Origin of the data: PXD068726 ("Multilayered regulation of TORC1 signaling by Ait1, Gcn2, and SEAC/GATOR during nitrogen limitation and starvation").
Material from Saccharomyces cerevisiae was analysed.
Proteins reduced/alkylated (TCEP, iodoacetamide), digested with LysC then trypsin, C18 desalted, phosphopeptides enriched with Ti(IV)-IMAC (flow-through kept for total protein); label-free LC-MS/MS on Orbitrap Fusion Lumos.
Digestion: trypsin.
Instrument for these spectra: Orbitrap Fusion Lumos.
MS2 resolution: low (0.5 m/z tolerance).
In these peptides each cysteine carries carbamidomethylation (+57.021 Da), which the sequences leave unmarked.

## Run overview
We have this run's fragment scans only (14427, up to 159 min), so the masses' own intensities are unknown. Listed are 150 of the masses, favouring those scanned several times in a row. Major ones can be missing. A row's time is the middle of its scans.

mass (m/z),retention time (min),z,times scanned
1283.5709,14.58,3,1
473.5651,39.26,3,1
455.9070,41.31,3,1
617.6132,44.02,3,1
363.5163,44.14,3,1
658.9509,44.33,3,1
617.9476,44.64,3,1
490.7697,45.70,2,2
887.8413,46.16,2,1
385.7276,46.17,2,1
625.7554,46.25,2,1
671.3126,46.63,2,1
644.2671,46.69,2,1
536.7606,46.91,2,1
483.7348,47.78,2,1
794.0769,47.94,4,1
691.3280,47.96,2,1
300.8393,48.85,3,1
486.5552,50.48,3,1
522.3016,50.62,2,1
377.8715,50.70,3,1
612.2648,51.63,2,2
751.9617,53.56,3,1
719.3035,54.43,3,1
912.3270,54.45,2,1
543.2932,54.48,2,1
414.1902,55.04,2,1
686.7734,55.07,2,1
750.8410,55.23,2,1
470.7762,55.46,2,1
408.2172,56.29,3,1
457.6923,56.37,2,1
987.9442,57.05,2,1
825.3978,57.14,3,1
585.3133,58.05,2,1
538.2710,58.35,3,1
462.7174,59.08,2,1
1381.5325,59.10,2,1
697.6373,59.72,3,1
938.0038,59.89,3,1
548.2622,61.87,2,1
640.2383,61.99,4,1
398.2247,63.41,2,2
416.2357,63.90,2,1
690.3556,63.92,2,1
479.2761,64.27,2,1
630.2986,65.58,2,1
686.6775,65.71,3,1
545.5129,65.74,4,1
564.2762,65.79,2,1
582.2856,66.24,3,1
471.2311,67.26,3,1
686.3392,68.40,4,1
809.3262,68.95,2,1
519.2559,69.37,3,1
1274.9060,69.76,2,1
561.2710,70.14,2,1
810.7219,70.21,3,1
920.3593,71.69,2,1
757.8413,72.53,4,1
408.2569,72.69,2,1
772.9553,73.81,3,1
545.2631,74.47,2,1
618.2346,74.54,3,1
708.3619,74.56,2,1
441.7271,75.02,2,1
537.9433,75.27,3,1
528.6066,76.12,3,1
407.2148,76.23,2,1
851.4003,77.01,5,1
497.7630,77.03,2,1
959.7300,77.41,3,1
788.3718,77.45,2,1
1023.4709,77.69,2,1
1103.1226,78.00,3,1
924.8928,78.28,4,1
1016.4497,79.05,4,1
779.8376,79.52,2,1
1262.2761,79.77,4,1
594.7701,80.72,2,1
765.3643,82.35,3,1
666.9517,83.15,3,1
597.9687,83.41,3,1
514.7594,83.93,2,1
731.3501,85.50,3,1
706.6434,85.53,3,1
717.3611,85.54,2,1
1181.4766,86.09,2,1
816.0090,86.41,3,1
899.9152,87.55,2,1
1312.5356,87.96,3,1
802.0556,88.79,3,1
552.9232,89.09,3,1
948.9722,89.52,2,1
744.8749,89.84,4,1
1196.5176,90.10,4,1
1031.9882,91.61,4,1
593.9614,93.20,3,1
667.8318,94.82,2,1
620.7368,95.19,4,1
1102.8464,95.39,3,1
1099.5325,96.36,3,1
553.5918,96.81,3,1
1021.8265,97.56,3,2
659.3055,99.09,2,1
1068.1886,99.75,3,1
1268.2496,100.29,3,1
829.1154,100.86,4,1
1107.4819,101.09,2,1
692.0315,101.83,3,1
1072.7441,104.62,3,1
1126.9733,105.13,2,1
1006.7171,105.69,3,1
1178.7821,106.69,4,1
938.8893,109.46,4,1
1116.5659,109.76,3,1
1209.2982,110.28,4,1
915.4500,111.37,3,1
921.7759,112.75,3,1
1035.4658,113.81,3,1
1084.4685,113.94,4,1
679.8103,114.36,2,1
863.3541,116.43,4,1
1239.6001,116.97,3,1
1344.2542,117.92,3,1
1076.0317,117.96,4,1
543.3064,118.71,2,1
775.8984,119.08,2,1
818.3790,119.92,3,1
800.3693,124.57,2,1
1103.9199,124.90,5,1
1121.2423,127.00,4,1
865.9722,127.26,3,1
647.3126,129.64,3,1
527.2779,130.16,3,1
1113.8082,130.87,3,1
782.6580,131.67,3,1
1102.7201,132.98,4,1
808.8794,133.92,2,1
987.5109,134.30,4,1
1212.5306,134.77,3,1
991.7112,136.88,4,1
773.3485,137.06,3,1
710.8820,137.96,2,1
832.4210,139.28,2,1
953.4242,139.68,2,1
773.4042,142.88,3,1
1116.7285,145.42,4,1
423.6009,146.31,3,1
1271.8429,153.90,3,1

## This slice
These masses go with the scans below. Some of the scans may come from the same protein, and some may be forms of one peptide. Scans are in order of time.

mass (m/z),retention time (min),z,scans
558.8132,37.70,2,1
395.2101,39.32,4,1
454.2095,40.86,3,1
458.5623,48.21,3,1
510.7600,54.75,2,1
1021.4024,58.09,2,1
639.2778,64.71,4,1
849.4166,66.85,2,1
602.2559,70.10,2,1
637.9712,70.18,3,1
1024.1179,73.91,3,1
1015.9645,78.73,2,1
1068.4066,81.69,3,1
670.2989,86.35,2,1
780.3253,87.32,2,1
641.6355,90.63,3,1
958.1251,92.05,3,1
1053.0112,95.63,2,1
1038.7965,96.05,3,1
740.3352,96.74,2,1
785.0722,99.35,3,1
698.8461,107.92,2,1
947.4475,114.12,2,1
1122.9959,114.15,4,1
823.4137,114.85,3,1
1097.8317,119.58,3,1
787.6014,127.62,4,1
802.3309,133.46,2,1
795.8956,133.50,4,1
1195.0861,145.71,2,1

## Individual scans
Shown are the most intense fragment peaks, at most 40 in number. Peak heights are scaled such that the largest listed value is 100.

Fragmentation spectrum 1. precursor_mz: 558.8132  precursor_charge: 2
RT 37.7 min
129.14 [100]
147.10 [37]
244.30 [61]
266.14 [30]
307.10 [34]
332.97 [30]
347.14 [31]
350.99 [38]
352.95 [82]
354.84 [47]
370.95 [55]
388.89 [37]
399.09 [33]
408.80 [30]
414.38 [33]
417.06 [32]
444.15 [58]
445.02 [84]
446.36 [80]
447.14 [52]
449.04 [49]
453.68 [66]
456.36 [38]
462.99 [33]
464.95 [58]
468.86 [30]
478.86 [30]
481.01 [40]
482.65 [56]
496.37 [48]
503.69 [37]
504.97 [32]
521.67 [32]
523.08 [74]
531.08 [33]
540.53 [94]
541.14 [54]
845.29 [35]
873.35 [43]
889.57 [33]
Likeliest peptide: KVTQM(+15.99)TPAPK [about even, 45%] / other [about even, 55%]
Marked peaks:
- y1, 147.10
- y2, 244.30
- y8, 889.57
- b8, 873.35
- y1-H2O, 129.14

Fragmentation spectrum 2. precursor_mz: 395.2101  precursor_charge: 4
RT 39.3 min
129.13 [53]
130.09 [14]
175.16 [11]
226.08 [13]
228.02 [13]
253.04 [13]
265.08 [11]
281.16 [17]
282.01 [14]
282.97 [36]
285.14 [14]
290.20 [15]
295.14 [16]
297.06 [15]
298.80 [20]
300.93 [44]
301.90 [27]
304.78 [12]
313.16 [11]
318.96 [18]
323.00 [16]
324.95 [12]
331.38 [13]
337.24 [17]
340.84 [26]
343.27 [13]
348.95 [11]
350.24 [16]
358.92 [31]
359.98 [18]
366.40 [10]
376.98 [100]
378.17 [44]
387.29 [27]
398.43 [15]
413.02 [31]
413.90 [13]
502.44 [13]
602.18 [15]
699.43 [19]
Likeliest peptide: KSS(+79.97)PATKVPSKPDR [more likely than not, 75%] / KS(+79.97)SPATKVPSKPDR [less likely, 15%] / KSSPAT(+79.97)KVPSKPDR [less likely, 10%]
Marked peaks (best match):
- y1, 175.16
- y2, 290.20
- y3, 387.29
- y5, 602.18
- y6, 699.43
- b3-H3PO4, 285.14

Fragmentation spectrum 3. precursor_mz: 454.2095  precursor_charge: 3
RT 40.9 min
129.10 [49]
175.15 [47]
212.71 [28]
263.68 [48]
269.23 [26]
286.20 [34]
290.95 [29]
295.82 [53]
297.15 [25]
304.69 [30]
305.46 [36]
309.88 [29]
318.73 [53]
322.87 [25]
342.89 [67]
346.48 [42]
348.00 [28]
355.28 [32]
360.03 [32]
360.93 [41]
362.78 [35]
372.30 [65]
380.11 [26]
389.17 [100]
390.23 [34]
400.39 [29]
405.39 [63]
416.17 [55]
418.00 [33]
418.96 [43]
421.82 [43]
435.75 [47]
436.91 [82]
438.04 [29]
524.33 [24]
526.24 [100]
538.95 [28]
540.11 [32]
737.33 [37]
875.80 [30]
Likeliest peptide: ERS(+79.97)PSPTHVDR [more likely than not, 65%] / ERSPS(+79.97)PTHVDR [less likely, 30%]
Marked peaks (best match):
- y1, 175.15
- y3, 389.17
- y4, 526.24
- y6²⁺, 362.78
- b2, 286.20
- b7²⁺, 418.00
- b2-NH3, 269.23
- prec-H3PO4³⁺, 421.82
- y3 M+1, 390.23

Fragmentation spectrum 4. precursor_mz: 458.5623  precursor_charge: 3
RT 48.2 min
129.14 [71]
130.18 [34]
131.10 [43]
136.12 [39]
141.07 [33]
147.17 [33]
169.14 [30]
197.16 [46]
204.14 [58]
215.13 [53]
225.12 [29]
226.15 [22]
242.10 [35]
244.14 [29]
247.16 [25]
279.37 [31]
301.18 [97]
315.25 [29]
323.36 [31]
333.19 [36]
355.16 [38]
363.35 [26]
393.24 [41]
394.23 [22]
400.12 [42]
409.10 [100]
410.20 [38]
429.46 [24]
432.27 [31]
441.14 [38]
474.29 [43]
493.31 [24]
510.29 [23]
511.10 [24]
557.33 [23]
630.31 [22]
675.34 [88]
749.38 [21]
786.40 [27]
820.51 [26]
Likeliest peptide: APQHFYNSQPGK [more likely than not, 70%] / other [less likely, 30%]
Marked peaks:
- y1, 147.17
- y2, 204.14
- y3, 301.18
- y6, 630.31
- b2, 169.14
- y1-H2O, 129.14
- a2, 141.07
- imm. Y, 136.12

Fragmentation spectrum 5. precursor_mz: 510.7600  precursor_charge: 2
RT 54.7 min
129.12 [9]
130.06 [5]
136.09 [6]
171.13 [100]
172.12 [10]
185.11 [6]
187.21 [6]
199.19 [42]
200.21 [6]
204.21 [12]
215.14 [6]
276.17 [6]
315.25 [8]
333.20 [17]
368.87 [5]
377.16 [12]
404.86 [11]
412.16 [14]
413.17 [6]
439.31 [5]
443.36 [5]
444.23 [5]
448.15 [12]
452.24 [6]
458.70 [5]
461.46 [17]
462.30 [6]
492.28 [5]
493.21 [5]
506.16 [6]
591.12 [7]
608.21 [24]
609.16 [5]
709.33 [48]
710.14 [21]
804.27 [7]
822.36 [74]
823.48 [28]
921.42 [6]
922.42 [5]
Likeliest peptide: VVITCDEGK [almost certain, 99%]
Marked peaks:
- y2, 204.21
- y3, 333.20
- y4, 448.15
- y5, 608.21
- y6, 709.33
- y7, 822.36
- y7²⁺, 412.16
- y8, 921.42
- y8²⁺, 461.46
- b2, 199.19
- y1-H2O, 129.12
- y2-NH3, 187.21
- y3-H2O, 315.25
- y5-NH3, 591.12
- y7-H2O, 804.27
- y8-H2O²⁺, 452.24
- a2, 171.13
- y5 M+1, 609.16
- y6 M+1, 710.14
- y7 M+1, 823.48

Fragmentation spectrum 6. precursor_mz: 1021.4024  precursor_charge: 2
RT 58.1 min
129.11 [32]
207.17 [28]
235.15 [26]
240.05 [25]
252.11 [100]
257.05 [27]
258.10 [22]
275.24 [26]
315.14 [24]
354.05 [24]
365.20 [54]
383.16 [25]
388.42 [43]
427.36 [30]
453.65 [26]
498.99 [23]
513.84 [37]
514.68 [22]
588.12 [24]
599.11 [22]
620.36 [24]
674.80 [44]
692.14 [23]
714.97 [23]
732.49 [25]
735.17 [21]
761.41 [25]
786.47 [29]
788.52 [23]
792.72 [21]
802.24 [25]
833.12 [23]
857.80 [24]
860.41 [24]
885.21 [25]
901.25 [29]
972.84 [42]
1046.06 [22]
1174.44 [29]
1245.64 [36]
Likeliest peptide: HNMSTQADNS(+79.97)DDEELQK [more likely than not, 65%] / HNMS(+79.97)TQADNSDDEELQK [less likely, 30%]
Marked peaks (best match):
- y2, 275.24
- y3, 388.42
- y6, 761.41
- b2, 252.11
- b3, 383.16
- y1-H2O, 129.11
- y10-H3PO4, 1174.44
- y11-H3PO4, 1245.64
- b2-NH3, 235.15
- b3-H2O, 365.20
- prec-H3PO4²⁺, 972.84

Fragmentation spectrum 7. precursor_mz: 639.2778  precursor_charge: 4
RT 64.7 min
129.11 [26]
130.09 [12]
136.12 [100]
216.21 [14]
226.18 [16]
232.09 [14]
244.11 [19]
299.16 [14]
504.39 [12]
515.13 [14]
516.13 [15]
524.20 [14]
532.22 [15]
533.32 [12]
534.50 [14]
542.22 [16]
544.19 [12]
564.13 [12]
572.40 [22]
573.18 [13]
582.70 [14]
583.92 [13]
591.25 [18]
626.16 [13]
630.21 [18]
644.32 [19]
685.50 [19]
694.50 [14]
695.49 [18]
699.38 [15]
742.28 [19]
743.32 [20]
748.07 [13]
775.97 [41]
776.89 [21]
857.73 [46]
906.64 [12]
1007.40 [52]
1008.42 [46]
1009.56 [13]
Likeliest peptide: SKT(+79.97)ESEVYYENHPQSYYHGR [more likely than not, 65%] / SKTES(+79.97)EVYYENHPQSYYHGR [less likely, 25%] / S(+79.97)KTESEVYYENHPQSYYHGR [less likely, 10%]
Marked peaks (best match):
- y2, 232.09
- y4, 532.22
- y5, 695.49
- y8, 1007.40
- y8²⁺, 504.39
- y10²⁺, 630.21
- y11²⁺, 694.50
- y12²⁺, 775.97
- y13²⁺, 857.73
- b2, 216.21
- b6, 742.28
- y11-H2O²⁺, 685.50
- b3-H3PO4, 299.16
- b6-H3PO4, 644.32
- b7-H3PO4, 743.32
- b5-H3PO4 or y4-NH3, 515.13
- imm. Y, 136.12

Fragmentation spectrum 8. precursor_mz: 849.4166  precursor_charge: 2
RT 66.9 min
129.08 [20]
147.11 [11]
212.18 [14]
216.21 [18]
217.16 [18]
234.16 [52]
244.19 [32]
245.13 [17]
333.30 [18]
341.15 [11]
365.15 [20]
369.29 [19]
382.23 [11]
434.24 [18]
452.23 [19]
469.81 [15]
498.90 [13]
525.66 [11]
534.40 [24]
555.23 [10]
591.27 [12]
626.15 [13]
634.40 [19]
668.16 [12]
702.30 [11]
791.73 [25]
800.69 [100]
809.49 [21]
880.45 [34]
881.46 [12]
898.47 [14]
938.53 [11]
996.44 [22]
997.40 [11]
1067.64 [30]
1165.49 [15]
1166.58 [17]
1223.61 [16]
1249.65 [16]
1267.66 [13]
Likeliest peptide: RIVT(+79.97)NNEEEVTVSK [almost certain, 99%]
Marked peaks:
- y1, 147.11
- y2, 234.16
- y3, 333.30
- y4, 434.24
- b3, 369.29
- b9, 1165.49
- y2-H2O, 216.21
- y2-NH3, 217.16
- b4-H3PO4, 452.23
- b7-H3PO4, 809.49
- b8-H3PO4, 938.53
- b8-H3PO4²⁺, 469.81
- b9-H3PO4, 1067.64
- b9-H3PO4²⁺, 534.40
- b10-H3PO4, 1166.58
- b11-H3PO4, 1267.66
- b11-H3PO4²⁺, 634.40
- a3, 341.15
- y1-H2O or a1, 129.08
- prec-H3PO4²⁺, 800.69

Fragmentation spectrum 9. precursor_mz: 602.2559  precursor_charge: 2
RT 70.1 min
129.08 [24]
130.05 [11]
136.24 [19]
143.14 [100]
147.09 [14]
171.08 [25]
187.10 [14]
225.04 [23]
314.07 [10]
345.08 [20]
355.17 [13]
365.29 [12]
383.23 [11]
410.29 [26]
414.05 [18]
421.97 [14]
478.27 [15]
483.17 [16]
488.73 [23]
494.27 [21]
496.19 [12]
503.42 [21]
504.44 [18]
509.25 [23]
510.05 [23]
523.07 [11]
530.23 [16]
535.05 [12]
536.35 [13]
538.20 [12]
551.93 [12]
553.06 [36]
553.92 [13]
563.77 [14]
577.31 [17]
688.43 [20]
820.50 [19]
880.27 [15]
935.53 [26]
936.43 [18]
Likeliest peptide: GIDDQYS(+79.97)PTK [highly likely, 95%]
Marked peaks:
- y1, 147.09
- y3, 345.08
- b2, 171.08
- y1-H2O, 129.08
- y4-H2O, 494.27
- y5-H3PO4, 577.31
- y7-H3PO4, 820.50
- y8-H3PO4, 935.53
- b4-H2O, 383.23
- a2, 143.14
- prec-H3PO4²⁺, 553.06
- imm. Y, 136.24
- y8-H3PO4 M+1, 936.43

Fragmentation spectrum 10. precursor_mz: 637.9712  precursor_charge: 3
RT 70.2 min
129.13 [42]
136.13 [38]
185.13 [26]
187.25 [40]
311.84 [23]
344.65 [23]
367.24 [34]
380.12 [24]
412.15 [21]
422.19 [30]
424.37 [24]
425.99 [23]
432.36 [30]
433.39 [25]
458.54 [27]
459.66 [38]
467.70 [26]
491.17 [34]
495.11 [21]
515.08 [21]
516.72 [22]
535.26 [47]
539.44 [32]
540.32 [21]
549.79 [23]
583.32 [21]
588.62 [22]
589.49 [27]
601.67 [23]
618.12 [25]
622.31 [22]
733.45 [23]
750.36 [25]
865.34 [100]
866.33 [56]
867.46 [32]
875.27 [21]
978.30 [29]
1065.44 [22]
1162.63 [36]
Likeliest peptide: KLEHNQPSISY(+79.97)ICSR [almost certain, 98%]
Marked peaks:
- y3, 422.19
- y4, 535.26
- y6, 865.34
- y7, 978.30
- y8, 1065.44
- y9, 1162.63
- b5, 622.31
- b5²⁺, 311.84
- b6, 750.36
- b7²⁺, 424.37
- b8²⁺, 467.70
- b6-NH3, 733.45
- y6 M+1, 866.33

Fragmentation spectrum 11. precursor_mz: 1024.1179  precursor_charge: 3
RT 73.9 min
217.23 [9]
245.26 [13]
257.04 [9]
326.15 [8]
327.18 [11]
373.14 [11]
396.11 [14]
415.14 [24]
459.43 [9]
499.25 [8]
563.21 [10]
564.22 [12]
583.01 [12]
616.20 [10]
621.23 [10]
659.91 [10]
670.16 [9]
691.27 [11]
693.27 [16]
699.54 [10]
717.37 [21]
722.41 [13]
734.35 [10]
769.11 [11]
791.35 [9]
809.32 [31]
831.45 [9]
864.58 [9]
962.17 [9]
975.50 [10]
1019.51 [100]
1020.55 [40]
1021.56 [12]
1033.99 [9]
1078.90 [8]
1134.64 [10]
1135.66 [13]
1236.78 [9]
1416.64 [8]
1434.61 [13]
Likeliest peptide: DEQQSSQSNDSSANASPTTDPISTGSNTSR isolated at M+1 [highly likely, 85%] / other [less likely, 15%]
Marked peaks:
- y5, 564.22
- y6, 621.23
- y7, 722.41
- y8, 809.32
- y10, 1019.51
- y11, 1134.64
- y14²⁺, 717.37
- b3, 373.14
- y8-H2O, 791.35
- y14-NH3, 1416.64
- a2, 217.23
- b2 or y2-NH3, 245.26
- y10 M+1, 1020.55

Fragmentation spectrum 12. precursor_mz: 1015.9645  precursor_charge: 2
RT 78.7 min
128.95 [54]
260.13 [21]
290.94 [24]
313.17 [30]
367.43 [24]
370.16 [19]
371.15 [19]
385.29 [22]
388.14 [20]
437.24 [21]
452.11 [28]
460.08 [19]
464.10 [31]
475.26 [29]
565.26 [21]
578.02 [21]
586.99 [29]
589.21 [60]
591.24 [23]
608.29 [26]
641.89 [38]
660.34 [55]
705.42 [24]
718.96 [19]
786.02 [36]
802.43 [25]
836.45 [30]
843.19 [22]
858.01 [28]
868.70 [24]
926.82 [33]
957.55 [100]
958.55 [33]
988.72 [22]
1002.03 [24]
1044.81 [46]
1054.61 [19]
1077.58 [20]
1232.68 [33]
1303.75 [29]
Likeliest peptide: ASSS(+79.97)NNSATSSPSIANSQLK [less likely, 25%] / ASS(+79.97)SNNSATSSPSIANSQLK [less likely, 25%] / AS(+79.97)SSNNSATSSPSIANSQLK [less likely, 20%] / ASSSNNS(+79.97)ATSSPSIANSQLK [less likely, 20%]
Marked peaks (best match):
- y2, 260.13
- y3, 388.14
- y4, 475.26
- y5, 589.21
- y6, 660.34
- y9, 957.55
- y10, 1044.81
- y12, 1232.68
- y13, 1303.75
- y3-H2O, 370.16
- y3-NH3, 371.15
- b9-H3PO4, 802.43
- y9 M+1, 958.55

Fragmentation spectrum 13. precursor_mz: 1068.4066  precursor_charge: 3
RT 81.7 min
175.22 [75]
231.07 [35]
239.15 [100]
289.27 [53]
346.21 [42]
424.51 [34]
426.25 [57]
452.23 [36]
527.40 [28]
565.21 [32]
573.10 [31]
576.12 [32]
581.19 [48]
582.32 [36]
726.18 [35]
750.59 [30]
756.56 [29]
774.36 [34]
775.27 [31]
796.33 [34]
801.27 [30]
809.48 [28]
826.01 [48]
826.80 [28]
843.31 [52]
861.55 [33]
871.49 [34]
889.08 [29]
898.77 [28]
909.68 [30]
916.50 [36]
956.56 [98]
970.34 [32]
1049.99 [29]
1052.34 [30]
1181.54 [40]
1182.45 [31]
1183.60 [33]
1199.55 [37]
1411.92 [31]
Likeliest peptide: HTNVEGYDDDDDDDANDENLS(+79.97)SNFHNR [more likely than not, 70%] / HTNVEGYDDDDDDDANDENLSS(+79.97)NFHNR [less likely, 25%]
Marked peaks (best match):
- y1, 175.22
- y2, 289.27
- y3, 426.25
- y6, 774.36
- b2, 239.15
- b4, 452.23
- b5, 581.19
- b8, 916.50
- y10-H3PO4, 1199.55
- y13-H3PO4²⁺, 750.59
- y13-H2O³⁺, 527.40
- y8-H3PO4 or y25-H3PO4³⁺, 956.56

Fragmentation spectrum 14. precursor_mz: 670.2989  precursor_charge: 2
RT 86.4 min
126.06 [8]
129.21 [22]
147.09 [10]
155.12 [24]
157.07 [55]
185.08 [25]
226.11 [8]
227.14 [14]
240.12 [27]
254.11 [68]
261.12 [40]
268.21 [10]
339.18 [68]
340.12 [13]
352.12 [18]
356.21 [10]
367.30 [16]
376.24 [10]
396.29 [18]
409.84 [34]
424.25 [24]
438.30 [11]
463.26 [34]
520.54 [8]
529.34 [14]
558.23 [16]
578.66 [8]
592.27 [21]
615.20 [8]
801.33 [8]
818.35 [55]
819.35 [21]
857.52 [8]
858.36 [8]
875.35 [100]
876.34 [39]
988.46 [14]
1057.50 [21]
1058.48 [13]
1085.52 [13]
Likeliest peptide: ALS(+79.97)LGPEESDNK [almost certain, 99%]
Marked peaks:
- y1, 147.09
- y2, 261.12
- y3, 376.24
- y4, 463.26
- y5, 592.27
- y7, 818.35
- y7²⁺, 409.84
- y8, 875.35
- y8²⁺, 438.30
- y9, 988.46
- b2, 185.08
- b3, 352.12
- y7-NH3, 801.33
- y8-H2O, 857.52
- y8-NH3, 858.36
- y10-H3PO4, 1057.50
- y10-H3PO4²⁺, 529.34
- b3-H3PO4, 254.11
- b4-H3PO4, 367.30
- b5-H3PO4, 424.25
- a2, 157.07
- y7 M+1, 819.35
- y8 M+1, 876.34
- y10-H3PO4 M+1, 1058.48

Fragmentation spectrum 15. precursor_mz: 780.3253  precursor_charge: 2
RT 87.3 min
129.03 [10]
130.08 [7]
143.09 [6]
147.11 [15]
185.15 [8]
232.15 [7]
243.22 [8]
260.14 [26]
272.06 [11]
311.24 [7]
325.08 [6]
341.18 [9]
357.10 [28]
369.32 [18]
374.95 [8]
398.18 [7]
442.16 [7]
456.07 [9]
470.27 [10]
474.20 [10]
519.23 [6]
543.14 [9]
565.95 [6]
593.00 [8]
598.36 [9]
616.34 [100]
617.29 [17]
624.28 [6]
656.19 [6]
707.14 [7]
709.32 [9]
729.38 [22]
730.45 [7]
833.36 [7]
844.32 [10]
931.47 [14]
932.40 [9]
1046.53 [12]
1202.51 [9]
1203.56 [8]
Likeliest peptide: VCS(+79.97)SDSDLPGSDIK [about even, 60%] / VCSS(+79.97)DSDLPGSDIK [less likely, 35%]
Marked peaks (best match):
- y1, 147.11
- y5, 519.23
- y6, 616.34
- y7, 729.38
- y8, 844.32
- y9, 931.47
- y10, 1046.53
- y1-H2O, 129.03
- y2-NH3, 243.22
- y6-H2O, 598.36
- a2, 232.15
- b2 or y2, 260.14
- y12-H3PO4 or b12-H3PO4, 1202.51
- y6 M+1, 617.29
- y7 M+1, 730.45
- y9 M+1, 932.40

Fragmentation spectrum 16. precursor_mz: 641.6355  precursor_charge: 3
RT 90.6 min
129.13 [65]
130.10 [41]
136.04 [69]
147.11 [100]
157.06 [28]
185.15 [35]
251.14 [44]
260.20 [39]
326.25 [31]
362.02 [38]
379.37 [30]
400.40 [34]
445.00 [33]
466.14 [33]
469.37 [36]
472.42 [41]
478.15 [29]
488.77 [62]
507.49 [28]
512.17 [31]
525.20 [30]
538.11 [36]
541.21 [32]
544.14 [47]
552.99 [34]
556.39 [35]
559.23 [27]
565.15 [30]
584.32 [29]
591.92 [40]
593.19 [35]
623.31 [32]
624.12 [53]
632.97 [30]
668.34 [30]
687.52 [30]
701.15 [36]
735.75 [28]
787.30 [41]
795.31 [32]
Likeliest peptide: SSQIHIENEST(+79.97)EDILK [about even, 40%] / SSQIHIENES(+79.97)TEDILK [about even, 40%] / other [less likely, 20%]
Marked peaks (best match):
- y2, 260.20
- y8²⁺, 507.49
- y9²⁺, 565.15
- y13³⁺, 541.21
- b7, 795.31
- y1-H2O, 129.13
- b2-H2O, 157.06
- a5, 525.20
- y1 or a2, 147.11

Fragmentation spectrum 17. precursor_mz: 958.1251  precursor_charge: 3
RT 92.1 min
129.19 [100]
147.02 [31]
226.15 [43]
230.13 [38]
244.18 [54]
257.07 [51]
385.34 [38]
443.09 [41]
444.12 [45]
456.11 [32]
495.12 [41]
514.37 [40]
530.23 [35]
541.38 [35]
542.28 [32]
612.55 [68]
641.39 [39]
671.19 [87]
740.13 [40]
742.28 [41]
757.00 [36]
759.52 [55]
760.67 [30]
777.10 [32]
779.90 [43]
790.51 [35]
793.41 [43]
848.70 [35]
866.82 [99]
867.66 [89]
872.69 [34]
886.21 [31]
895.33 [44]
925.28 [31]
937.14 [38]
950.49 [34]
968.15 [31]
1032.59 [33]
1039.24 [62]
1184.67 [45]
Likeliest peptide: QQQQQGTGEGQALPPTFVEEQSDQNK [highly likely, 90%]
Marked peaks:
- y1, 147.02
- b2, 257.07
- b3, 385.34
- b5, 641.39
- y1-H2O or b2²⁺, 129.19

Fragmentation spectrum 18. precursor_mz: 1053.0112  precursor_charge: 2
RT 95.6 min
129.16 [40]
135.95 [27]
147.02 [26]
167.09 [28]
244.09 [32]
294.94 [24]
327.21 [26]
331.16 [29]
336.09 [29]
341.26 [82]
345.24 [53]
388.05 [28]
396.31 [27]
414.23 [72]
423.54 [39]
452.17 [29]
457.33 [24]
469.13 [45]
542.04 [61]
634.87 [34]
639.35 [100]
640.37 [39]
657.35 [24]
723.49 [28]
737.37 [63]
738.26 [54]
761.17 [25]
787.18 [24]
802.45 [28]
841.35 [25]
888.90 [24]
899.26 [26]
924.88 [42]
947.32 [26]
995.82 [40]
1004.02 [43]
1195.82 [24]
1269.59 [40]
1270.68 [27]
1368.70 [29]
Likeliest peptide: KPQDPNFEAIEVPQS(+79.97)PTK [highly likely, 90%]
Marked peaks:
- y1, 147.02
- y3, 345.24
- y6, 737.37
- b4, 469.13
- b11, 1269.59
- b12, 1368.70
- y1-H2O, 129.16
- y3-H2O, 327.21
- y4-H3PO4, 414.23
- y6-H3PO4, 639.35
- b3-H2O, 336.09
- b4-NH3, 452.17
- prec-H3PO4²⁺, 1004.02
- b11 M+1, 1270.68

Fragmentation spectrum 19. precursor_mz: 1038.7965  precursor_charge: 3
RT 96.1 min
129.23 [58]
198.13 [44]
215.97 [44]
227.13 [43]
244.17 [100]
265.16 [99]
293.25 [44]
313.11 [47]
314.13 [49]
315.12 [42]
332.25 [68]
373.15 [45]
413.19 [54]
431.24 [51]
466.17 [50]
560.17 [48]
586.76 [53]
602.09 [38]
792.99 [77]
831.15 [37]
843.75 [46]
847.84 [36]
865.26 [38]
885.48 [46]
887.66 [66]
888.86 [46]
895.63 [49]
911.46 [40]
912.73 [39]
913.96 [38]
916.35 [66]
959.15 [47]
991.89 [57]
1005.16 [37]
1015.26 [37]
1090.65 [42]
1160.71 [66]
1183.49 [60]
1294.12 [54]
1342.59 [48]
Likeliest peptide: QDSVANNEEDVTENKS(+79.97)IEDVQEEVQGK isolated at M+1 [about even, 45%] / QDS(+79.97)VANNEEDVTENKSIEDVQEEVQGK isolated at M+1 [less likely, 30%] / QDSVANNEEDVT(+79.97)ENKSIEDVQEEVQGK isolated at M+1 [less likely, 10%]
Marked peaks (best match):
- y3, 332.25
- y4, 431.24
- y5, 560.17
- y8, 916.35
- y10, 1160.71
- y23³⁺, 895.63
- b2, 244.17
- y3-H2O or b3-NH3, 314.13
- y4-H2O or b4-NH3, 413.19

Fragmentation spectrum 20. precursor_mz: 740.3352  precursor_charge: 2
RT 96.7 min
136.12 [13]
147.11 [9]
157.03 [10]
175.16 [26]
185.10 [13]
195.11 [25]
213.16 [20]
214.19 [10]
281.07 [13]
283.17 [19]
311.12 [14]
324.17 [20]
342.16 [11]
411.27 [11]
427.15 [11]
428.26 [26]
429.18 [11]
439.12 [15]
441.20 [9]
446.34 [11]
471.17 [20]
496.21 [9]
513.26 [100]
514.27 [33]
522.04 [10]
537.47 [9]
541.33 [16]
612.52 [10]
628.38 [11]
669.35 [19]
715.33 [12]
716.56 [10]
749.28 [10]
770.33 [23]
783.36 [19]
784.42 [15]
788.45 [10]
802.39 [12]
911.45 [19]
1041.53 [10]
Likeliest peptide: (+42.01)-S(+79.97)TEEQNGVPLQR [about even, 60%] / (+42.01)-ST(+79.97)EEQNGVPLQR [about even, 40%]
Marked peaks (best match):
- y1, 175.16
- y4, 513.26
- y6, 669.35
- y7, 783.36
- y8, 911.45
- b2, 311.12
- y1-H2O, 157.03
- y4-NH3, 496.21
- b2-H3PO4, 213.16
- b3-H3PO4, 342.16
- b4-H3PO4, 471.17
- b7-H3PO4, 770.33
- y4 M+1, 514.27

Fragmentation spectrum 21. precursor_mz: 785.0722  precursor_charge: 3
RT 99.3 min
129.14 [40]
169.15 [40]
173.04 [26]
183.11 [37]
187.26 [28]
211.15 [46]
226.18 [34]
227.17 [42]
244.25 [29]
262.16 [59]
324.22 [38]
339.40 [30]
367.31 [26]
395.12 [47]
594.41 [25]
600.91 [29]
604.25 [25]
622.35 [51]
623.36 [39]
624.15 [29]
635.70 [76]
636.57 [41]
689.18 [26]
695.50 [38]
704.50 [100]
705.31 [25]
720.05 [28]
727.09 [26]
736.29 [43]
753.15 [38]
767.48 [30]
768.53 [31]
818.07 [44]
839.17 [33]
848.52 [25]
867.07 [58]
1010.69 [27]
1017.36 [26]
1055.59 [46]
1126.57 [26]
Likeliest peptide: KPILAVPEPALADTHSEEIS(+79.97)R [more likely than not, 70%] / KPILAVPEPALADTHS(+79.97)EEISR [less likely, 20%] / KPILAVPEPALADT(+79.97)HSEEISR [less likely, 10%]
Marked peaks (best match):
- y14²⁺, 818.07
- b2, 226.18
- b3, 339.40
- b5²⁺, 262.16
- b6, 622.35
- b8, 848.52
- b12²⁺, 600.91
- b20³⁺, 727.09
- y2-H3PO4, 244.25
- y10-H3PO4, 1126.57
- a6, 594.41
- y9-H3PO4 or y19-H2O²⁺, 1055.59

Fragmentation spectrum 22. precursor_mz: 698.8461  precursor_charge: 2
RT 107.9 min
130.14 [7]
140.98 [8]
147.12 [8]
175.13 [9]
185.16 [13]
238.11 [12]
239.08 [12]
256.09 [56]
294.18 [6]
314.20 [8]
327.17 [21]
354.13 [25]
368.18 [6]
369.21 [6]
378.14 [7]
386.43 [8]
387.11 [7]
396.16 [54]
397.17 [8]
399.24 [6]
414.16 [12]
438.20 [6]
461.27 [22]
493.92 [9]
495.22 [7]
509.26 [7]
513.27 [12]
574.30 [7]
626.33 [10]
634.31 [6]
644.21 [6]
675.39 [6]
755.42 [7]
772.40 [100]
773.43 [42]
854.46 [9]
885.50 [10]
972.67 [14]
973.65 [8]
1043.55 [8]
Likeliest peptide: S(+79.97)ADASIPTISNIK [almost certain, 99%]
Marked peaks:
- y1, 147.12
- y4, 461.27
- y5, 574.30
- y6, 675.39
- y7, 772.40
- y8, 885.50
- y9, 972.67
- y10, 1043.55
- b2, 239.08
- b3, 354.13
- y1-NH3, 130.14
- y7-NH3, 755.42
- y10-H2O²⁺, 513.27
- b2-H3PO4, 140.98
- b3-H3PO4, 256.09
- b4-H3PO4, 327.17
- b5-H3PO4, 414.16
- y7 M+1, 773.43
- y9 M+1, 973.65

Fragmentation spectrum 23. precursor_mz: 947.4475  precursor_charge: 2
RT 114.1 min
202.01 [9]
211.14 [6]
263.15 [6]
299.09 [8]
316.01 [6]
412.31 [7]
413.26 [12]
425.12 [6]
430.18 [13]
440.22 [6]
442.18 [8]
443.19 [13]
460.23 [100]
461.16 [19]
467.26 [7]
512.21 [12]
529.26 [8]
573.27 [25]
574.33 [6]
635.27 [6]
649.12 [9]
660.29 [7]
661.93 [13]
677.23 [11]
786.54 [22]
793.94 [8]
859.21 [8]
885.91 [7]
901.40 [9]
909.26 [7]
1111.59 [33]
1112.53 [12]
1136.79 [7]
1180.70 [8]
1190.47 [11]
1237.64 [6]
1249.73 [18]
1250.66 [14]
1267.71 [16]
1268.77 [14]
Likeliest peptide: NSNNVSS(+79.97)PLDNVIPTSR [highly likely, 90%] / NSNNVS(+79.97)SPLDNVIPTSR [less likely, 5%]
Marked peaks (best match):
- y4, 460.23
- y5, 573.27
- y7, 786.54
- y8, 901.40
- y10, 1111.59
- b2, 202.01
- b3, 316.01
- b4, 430.18
- b5, 529.26
- y4-NH3, 443.19
- y11-H3PO4, 1180.70
- y12-H3PO4, 1267.71
- b3-NH3, 299.09
- b4-H2O, 412.31
- b4-NH3, 413.26
- b5-NH3, 512.21
- y4 M+1, 461.16
- y5 M+1, 574.33
- y10 M+1, 1112.53
- y12-H3PO4 M+1, 1268.77

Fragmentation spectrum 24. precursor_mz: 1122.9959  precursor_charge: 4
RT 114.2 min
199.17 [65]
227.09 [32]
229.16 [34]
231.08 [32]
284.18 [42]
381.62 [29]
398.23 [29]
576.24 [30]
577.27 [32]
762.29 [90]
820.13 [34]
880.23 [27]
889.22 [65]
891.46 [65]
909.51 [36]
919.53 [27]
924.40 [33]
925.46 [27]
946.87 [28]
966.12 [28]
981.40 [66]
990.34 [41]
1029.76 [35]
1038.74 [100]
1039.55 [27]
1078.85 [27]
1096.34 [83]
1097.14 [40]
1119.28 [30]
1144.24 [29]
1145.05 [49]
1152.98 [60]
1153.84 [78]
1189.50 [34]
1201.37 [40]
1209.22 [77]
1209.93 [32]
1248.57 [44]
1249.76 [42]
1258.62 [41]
Likeliest peptide: IIGINNTESIDEDDDDDVLLDDS(+79.97)DNNTAKEEVEGEEGSRK isolated at M+1 [more likely than not, 75%] / IIGINNTESIDEDDDDDVLLDDS(+79.97)DN(+0.98)NTAKEEVEGEEGSRK [less likely, 5%] / other [less likely, 20%]
Marked peaks (best match):
- y5, 576.24
- y7, 762.29
- y7²⁺, 381.62
- y8, 891.46
- y9, 990.34
- y11, 1248.57
- y17²⁺, 946.87
- y20²⁺, 1145.05
- y21²⁺, 1201.37
- b2, 227.09
- b3, 284.18
- y22-H3PO4²⁺, 1209.22
- b9-H2O, 924.40
- a2, 199.17
- y11 M+1, 1249.76

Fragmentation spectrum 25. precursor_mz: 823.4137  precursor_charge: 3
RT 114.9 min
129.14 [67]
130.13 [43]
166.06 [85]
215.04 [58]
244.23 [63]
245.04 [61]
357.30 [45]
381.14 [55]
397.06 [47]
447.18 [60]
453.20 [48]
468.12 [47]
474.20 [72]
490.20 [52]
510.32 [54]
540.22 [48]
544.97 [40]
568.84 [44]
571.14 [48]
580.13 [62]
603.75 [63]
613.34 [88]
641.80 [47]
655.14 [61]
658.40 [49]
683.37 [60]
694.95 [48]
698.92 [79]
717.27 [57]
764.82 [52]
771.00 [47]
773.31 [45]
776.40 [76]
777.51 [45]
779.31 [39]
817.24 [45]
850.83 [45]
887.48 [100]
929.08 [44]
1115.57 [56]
Likeliest peptide: IVREDYPTT(+79.97)PTDINDALVISR [more likely than not, 70%] / IVREDYPT(+79.97)TPTDINDALVISR [less likely, 10%] / IVREDYPTTPT(+79.97)DINDALVISR [less likely, 5%]
Marked peaks (best match):
- y4, 474.20
- y6, 658.40
- y7, 773.31
- y8, 887.48
- y10, 1115.57
- b5, 613.34
- b6, 776.40
- b6 M+1, 777.51

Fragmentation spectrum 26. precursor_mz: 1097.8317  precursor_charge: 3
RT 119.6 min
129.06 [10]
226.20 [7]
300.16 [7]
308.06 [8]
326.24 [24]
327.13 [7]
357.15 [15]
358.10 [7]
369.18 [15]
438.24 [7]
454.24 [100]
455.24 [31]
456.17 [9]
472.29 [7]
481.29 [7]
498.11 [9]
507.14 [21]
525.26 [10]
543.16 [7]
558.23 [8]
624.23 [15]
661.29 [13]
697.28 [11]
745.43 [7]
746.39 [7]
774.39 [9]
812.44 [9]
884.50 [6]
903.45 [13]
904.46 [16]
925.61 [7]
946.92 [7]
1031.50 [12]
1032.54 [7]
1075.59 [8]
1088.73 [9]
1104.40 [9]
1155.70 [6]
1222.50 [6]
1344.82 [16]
Likeliest peptide: LRDLYLEQTESDSDFDEGS(+79.97)QAN(+0.98)GSVPPLK [highly likely, 90%]
Marked peaks:
- y3, 357.15
- y4, 454.24
- y7, 697.28
- y8, 812.44
- b4, 498.11
- b5, 661.29
- b6, 774.39
- b7, 903.45
- b8, 1031.50
- y1-H2O, 129.06
- b4-NH3, 481.29
- a6, 746.39
- y4 M+1, 455.24
- b8 M+1, 1032.54

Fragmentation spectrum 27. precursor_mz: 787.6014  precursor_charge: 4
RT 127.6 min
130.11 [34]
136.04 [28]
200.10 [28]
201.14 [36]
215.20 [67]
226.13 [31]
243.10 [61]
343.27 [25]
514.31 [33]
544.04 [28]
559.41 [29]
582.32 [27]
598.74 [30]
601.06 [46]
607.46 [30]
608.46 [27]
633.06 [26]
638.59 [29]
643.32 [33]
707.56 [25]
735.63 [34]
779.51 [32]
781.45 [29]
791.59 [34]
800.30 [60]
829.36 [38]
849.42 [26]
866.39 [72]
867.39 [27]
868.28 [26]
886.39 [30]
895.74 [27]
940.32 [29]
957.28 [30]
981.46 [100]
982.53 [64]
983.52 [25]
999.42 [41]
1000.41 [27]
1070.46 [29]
Likeliest peptide: LEGADDRLEADDS(+79.97)DDLENIDSGDLALYK [highly likely, 90%]
Marked peaks:
- y5, 607.46
- y7, 779.51
- y8, 866.39
- y9, 981.46
- b2, 243.10
- b6, 601.06
- b9, 999.42
- b10, 1070.46
- b14²⁺, 791.59
- b15-H3PO4²⁺, 800.30
- a2, 215.20
- b15²⁺ or y8-NH3, 849.42
- imm. Y, 136.04
- y8 M+1, 867.39
- y9 M+1, 982.53
- b9 M+1, 1000.41

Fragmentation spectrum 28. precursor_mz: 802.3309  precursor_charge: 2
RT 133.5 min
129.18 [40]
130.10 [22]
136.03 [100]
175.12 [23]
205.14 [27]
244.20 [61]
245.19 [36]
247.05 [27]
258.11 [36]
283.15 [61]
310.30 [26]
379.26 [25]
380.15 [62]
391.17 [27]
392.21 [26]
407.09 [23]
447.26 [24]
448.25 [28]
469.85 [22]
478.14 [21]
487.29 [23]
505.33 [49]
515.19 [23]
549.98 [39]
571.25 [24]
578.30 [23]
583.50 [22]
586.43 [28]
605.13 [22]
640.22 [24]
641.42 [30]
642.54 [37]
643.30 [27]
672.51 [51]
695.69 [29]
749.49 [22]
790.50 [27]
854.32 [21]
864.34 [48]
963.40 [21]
Likeliest peptide: FYS(+79.97)YVDMLNDEK [almost certain, 98%]
Marked peaks:
- y3, 391.17
- y4, 505.33
- y6, 749.49
- y7, 864.34
- y8, 963.40
- b3, 478.14
- b4, 641.42
- y1-H2O, 129.18
- y4-H2O, 487.29
- b3-H3PO4, 380.15
- b5-H3PO4, 642.54
- a2, 283.15
- imm. Y, 136.03

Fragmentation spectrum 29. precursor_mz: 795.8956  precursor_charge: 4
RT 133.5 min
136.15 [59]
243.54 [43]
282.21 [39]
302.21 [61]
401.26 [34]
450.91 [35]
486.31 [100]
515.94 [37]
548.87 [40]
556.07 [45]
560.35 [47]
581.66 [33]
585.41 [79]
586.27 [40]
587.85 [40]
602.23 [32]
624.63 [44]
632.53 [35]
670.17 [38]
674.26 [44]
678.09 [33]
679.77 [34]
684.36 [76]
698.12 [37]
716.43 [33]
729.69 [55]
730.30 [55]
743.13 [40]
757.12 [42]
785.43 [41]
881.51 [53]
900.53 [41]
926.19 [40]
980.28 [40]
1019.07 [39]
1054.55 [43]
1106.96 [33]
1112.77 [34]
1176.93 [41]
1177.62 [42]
Likeliest peptide: TATISAES(+79.97)PPPLQYNAPPSYNDTVVPLTR isolated at M+1 [about even, 40%] / T(+79.97)ATISAESPPPLQYNAPPSYNDTVVPLTR isolated at M+1 [less likely, 15%] / TATIS(+79.97)AESPPPLQYNAPPSYNDTVVPLTR isolated at M+1 [less likely, 15%] / TATISAESPPPLQY(+79.97)NAPPSYNDTVVPLTR isolated at M+1 [less likely, 10%] / other [less likely, 20%]
Marked peaks (best match):
- y4, 486.31
- y5, 585.41
- y6, 684.36
- y7, 785.43
- y8, 900.53
- y8²⁺, 450.91
- y10, 1177.62
- b7, 674.26
- imm. Y, 136.15
- y5 M+1, 586.27

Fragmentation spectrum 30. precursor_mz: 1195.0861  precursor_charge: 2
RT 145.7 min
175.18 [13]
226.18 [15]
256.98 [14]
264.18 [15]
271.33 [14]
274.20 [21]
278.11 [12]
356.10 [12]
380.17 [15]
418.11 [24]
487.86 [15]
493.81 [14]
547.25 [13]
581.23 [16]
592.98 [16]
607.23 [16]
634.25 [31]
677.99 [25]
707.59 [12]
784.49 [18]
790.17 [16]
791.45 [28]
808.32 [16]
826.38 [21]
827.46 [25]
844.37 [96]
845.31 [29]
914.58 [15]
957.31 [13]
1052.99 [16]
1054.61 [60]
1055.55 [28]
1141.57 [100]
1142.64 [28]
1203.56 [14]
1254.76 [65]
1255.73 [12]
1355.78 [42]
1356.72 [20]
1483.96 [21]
Likeliest peptide: SNS(+79.97)FYNLQTISPIPISGSEVR [about even, 55%] / S(+79.97)NSFYNLQTISPIPISGSEVR [about even, 40%]
Marked peaks (best match):
- y1, 175.18
- y2, 274.20
- y5, 547.25
- y6, 634.25
- y8, 844.37
- y10, 1054.61
- y11, 1141.57
- y12, 1254.76
- y13, 1355.78
- y14, 1483.96
- y8-H2O, 826.38
- y8-NH3, 827.46
- y15-H2O²⁺, 790.17
- b4-H3PO4, 418.11
- b5-H3PO4, 581.23
- b7-H3PO4, 808.32
- y8 M+1, 845.31
- y10 M+1, 1055.55
- y11 M+1, 1142.64
- y12 M+1, 1255.73
- y13 M+1, 1356.72

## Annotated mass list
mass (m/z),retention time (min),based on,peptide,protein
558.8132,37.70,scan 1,KVTQM(+15.99)TPAPK (only a guess),"RPL36B, if the peptide is right"
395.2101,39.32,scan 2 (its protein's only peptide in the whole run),KSS(+79.97)PATKVPSKPDR (site uncertain),SPT16 (rests on one peptide)
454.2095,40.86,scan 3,ERS(+79.97)PSPTHVDR (site uncertain),MHP1
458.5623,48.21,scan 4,APQHFYNSQPGK (uncertain),"ACS2, if the peptide is right"
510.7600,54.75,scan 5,VVITCDEGK,ACS2
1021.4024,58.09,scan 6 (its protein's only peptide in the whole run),HNMSTQADNS(+79.97)DDEELQK (site uncertain),HSE1 (rests on one peptide)
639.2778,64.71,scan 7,SKT(+79.97)ESEVYYENHPQSYYHGR (site uncertain),MHP1
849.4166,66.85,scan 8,RIVT(+79.97)NNEEEVTVSK,MHP1
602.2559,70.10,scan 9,GIDDQYS(+79.97)PTK,MTL1
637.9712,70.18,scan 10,KLEHNQPSISY(+79.97)ICSR,MCK1
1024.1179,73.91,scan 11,DEQQSSQSNDSSANASPTTDPISTGSNTSR isolated at M+1,MHP1
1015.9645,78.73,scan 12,ASSS(+79.97)NNSATSSPSIANSQLK (site uncertain),TAO3
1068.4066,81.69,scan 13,HTNVEGYDDDDDDDANDENLS(+79.97)SNFHNR (site uncertain),MTL1
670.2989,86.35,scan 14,ALS(+79.97)LGPEESDNK,JIP4
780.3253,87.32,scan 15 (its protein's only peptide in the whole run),VCS(+79.97)SDSDLPGSDIK (site uncertain),CMK1 (rests on one peptide)
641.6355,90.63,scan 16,SSQIHIENEST(+79.97)EDILK (site uncertain),SPC29
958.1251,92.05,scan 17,QQQQQGTGEGQALPPTFVEEQSDQNK,TAO3
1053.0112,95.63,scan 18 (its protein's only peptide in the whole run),KPQDPNFEAIEVPQS(+79.97)PTK,MCM10 (rests on one peptide)
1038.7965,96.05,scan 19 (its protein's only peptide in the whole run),QDSVANNEEDVTENKS(+79.97)IEDVQEEVQGK isolated at M+1 (site uncertain),COG8 (rests on one peptide)
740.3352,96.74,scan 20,(+42.01)-S(+79.97)TEEQNGVPLQR (site uncertain),MCK1
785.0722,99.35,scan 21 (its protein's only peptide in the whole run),KPILAVPEPALADTHSEEIS(+79.97)R (site uncertain),FUN26 (rests on one peptide)
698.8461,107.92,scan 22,S(+79.97)ADASIPTISNIK,JIP4
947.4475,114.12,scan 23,NSNNVSS(+79.97)PLDNVIPTSR (site uncertain),MLF3
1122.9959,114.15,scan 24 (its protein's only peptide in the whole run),IIGINNTESIDEDDDDDVLLDDS(+79.97)DNNTAKEEVEGEEGSRK isolated at M+1 (uncertain),"PNO1, if the peptide is right (rests on one peptide)"
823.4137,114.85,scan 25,IVREDYPTT(+79.97)PTDINDALVISR (site uncertain),JIP4
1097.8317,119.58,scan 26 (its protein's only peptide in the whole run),LRDLYLEQTESDSDFDEGS(+79.97)QAN(+0.98)GSVPPLK,CMK1 (rests on one peptide)
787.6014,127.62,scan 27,LEGADDRLEADDS(+79.97)DDLENIDSGDLALYK,TMA17
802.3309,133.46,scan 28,FYS(+79.97)YVDMLNDEK,MLF3
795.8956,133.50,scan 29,TATISAES(+79.97)PPPLQYNAPPSYNDTVVPLTR isolated at M+1 (only a guess),"MHP1, if the peptide is right"
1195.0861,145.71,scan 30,SNS(+79.97)FYNLQTISPIPISGSEVR (site uncertain),MLF3

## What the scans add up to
- Scans 3, 7, 8 and 11: 4 peptides of MAP-homologous protein 1 (MHP1, P43638). These scans cover residues 172-182, 220-239, 574-587 and 1322-1351 of its 1398 residues. Scan 29 may belong here too.
- Scans 9 and 13: 2 peptides of Protein MTL1 (MTL1, P53214). These scans cover residues 461-497 of its 551 residues.
- Scans 10 and 20: 2 peptides of Protein kinase MCK1 (MCK1, P21965). These scans cover residues 2-13 and 189-203 of its 375 residues.
- Scans 12 and 17: 2 peptides of Cell morphogenesis protein PAG1 (TAO3, P40468). These scans cover residues 91-116 and 312-331 of its 2376 residues.
- Scans 14, 22 and 25: 3 peptides of Uncharacterized protein JIP4 (JIP4, Q03361). These scans cover residues 168-188, 358-369 and 510-522 of its 876 residues.
- Scans 15 and 26: 2 peptides of Calcium/calmodulin-dependent protein kinase I (CMK1, P27466). These scans cover residues 339-367 and 415-428 of its 446 residues.
- Scans 23, 28 and 30: 3 peptides of Protein MLF3 (MLF3, P32047). These scans cover residues 46-66, 73-89 and 226-237 of its 452 residues.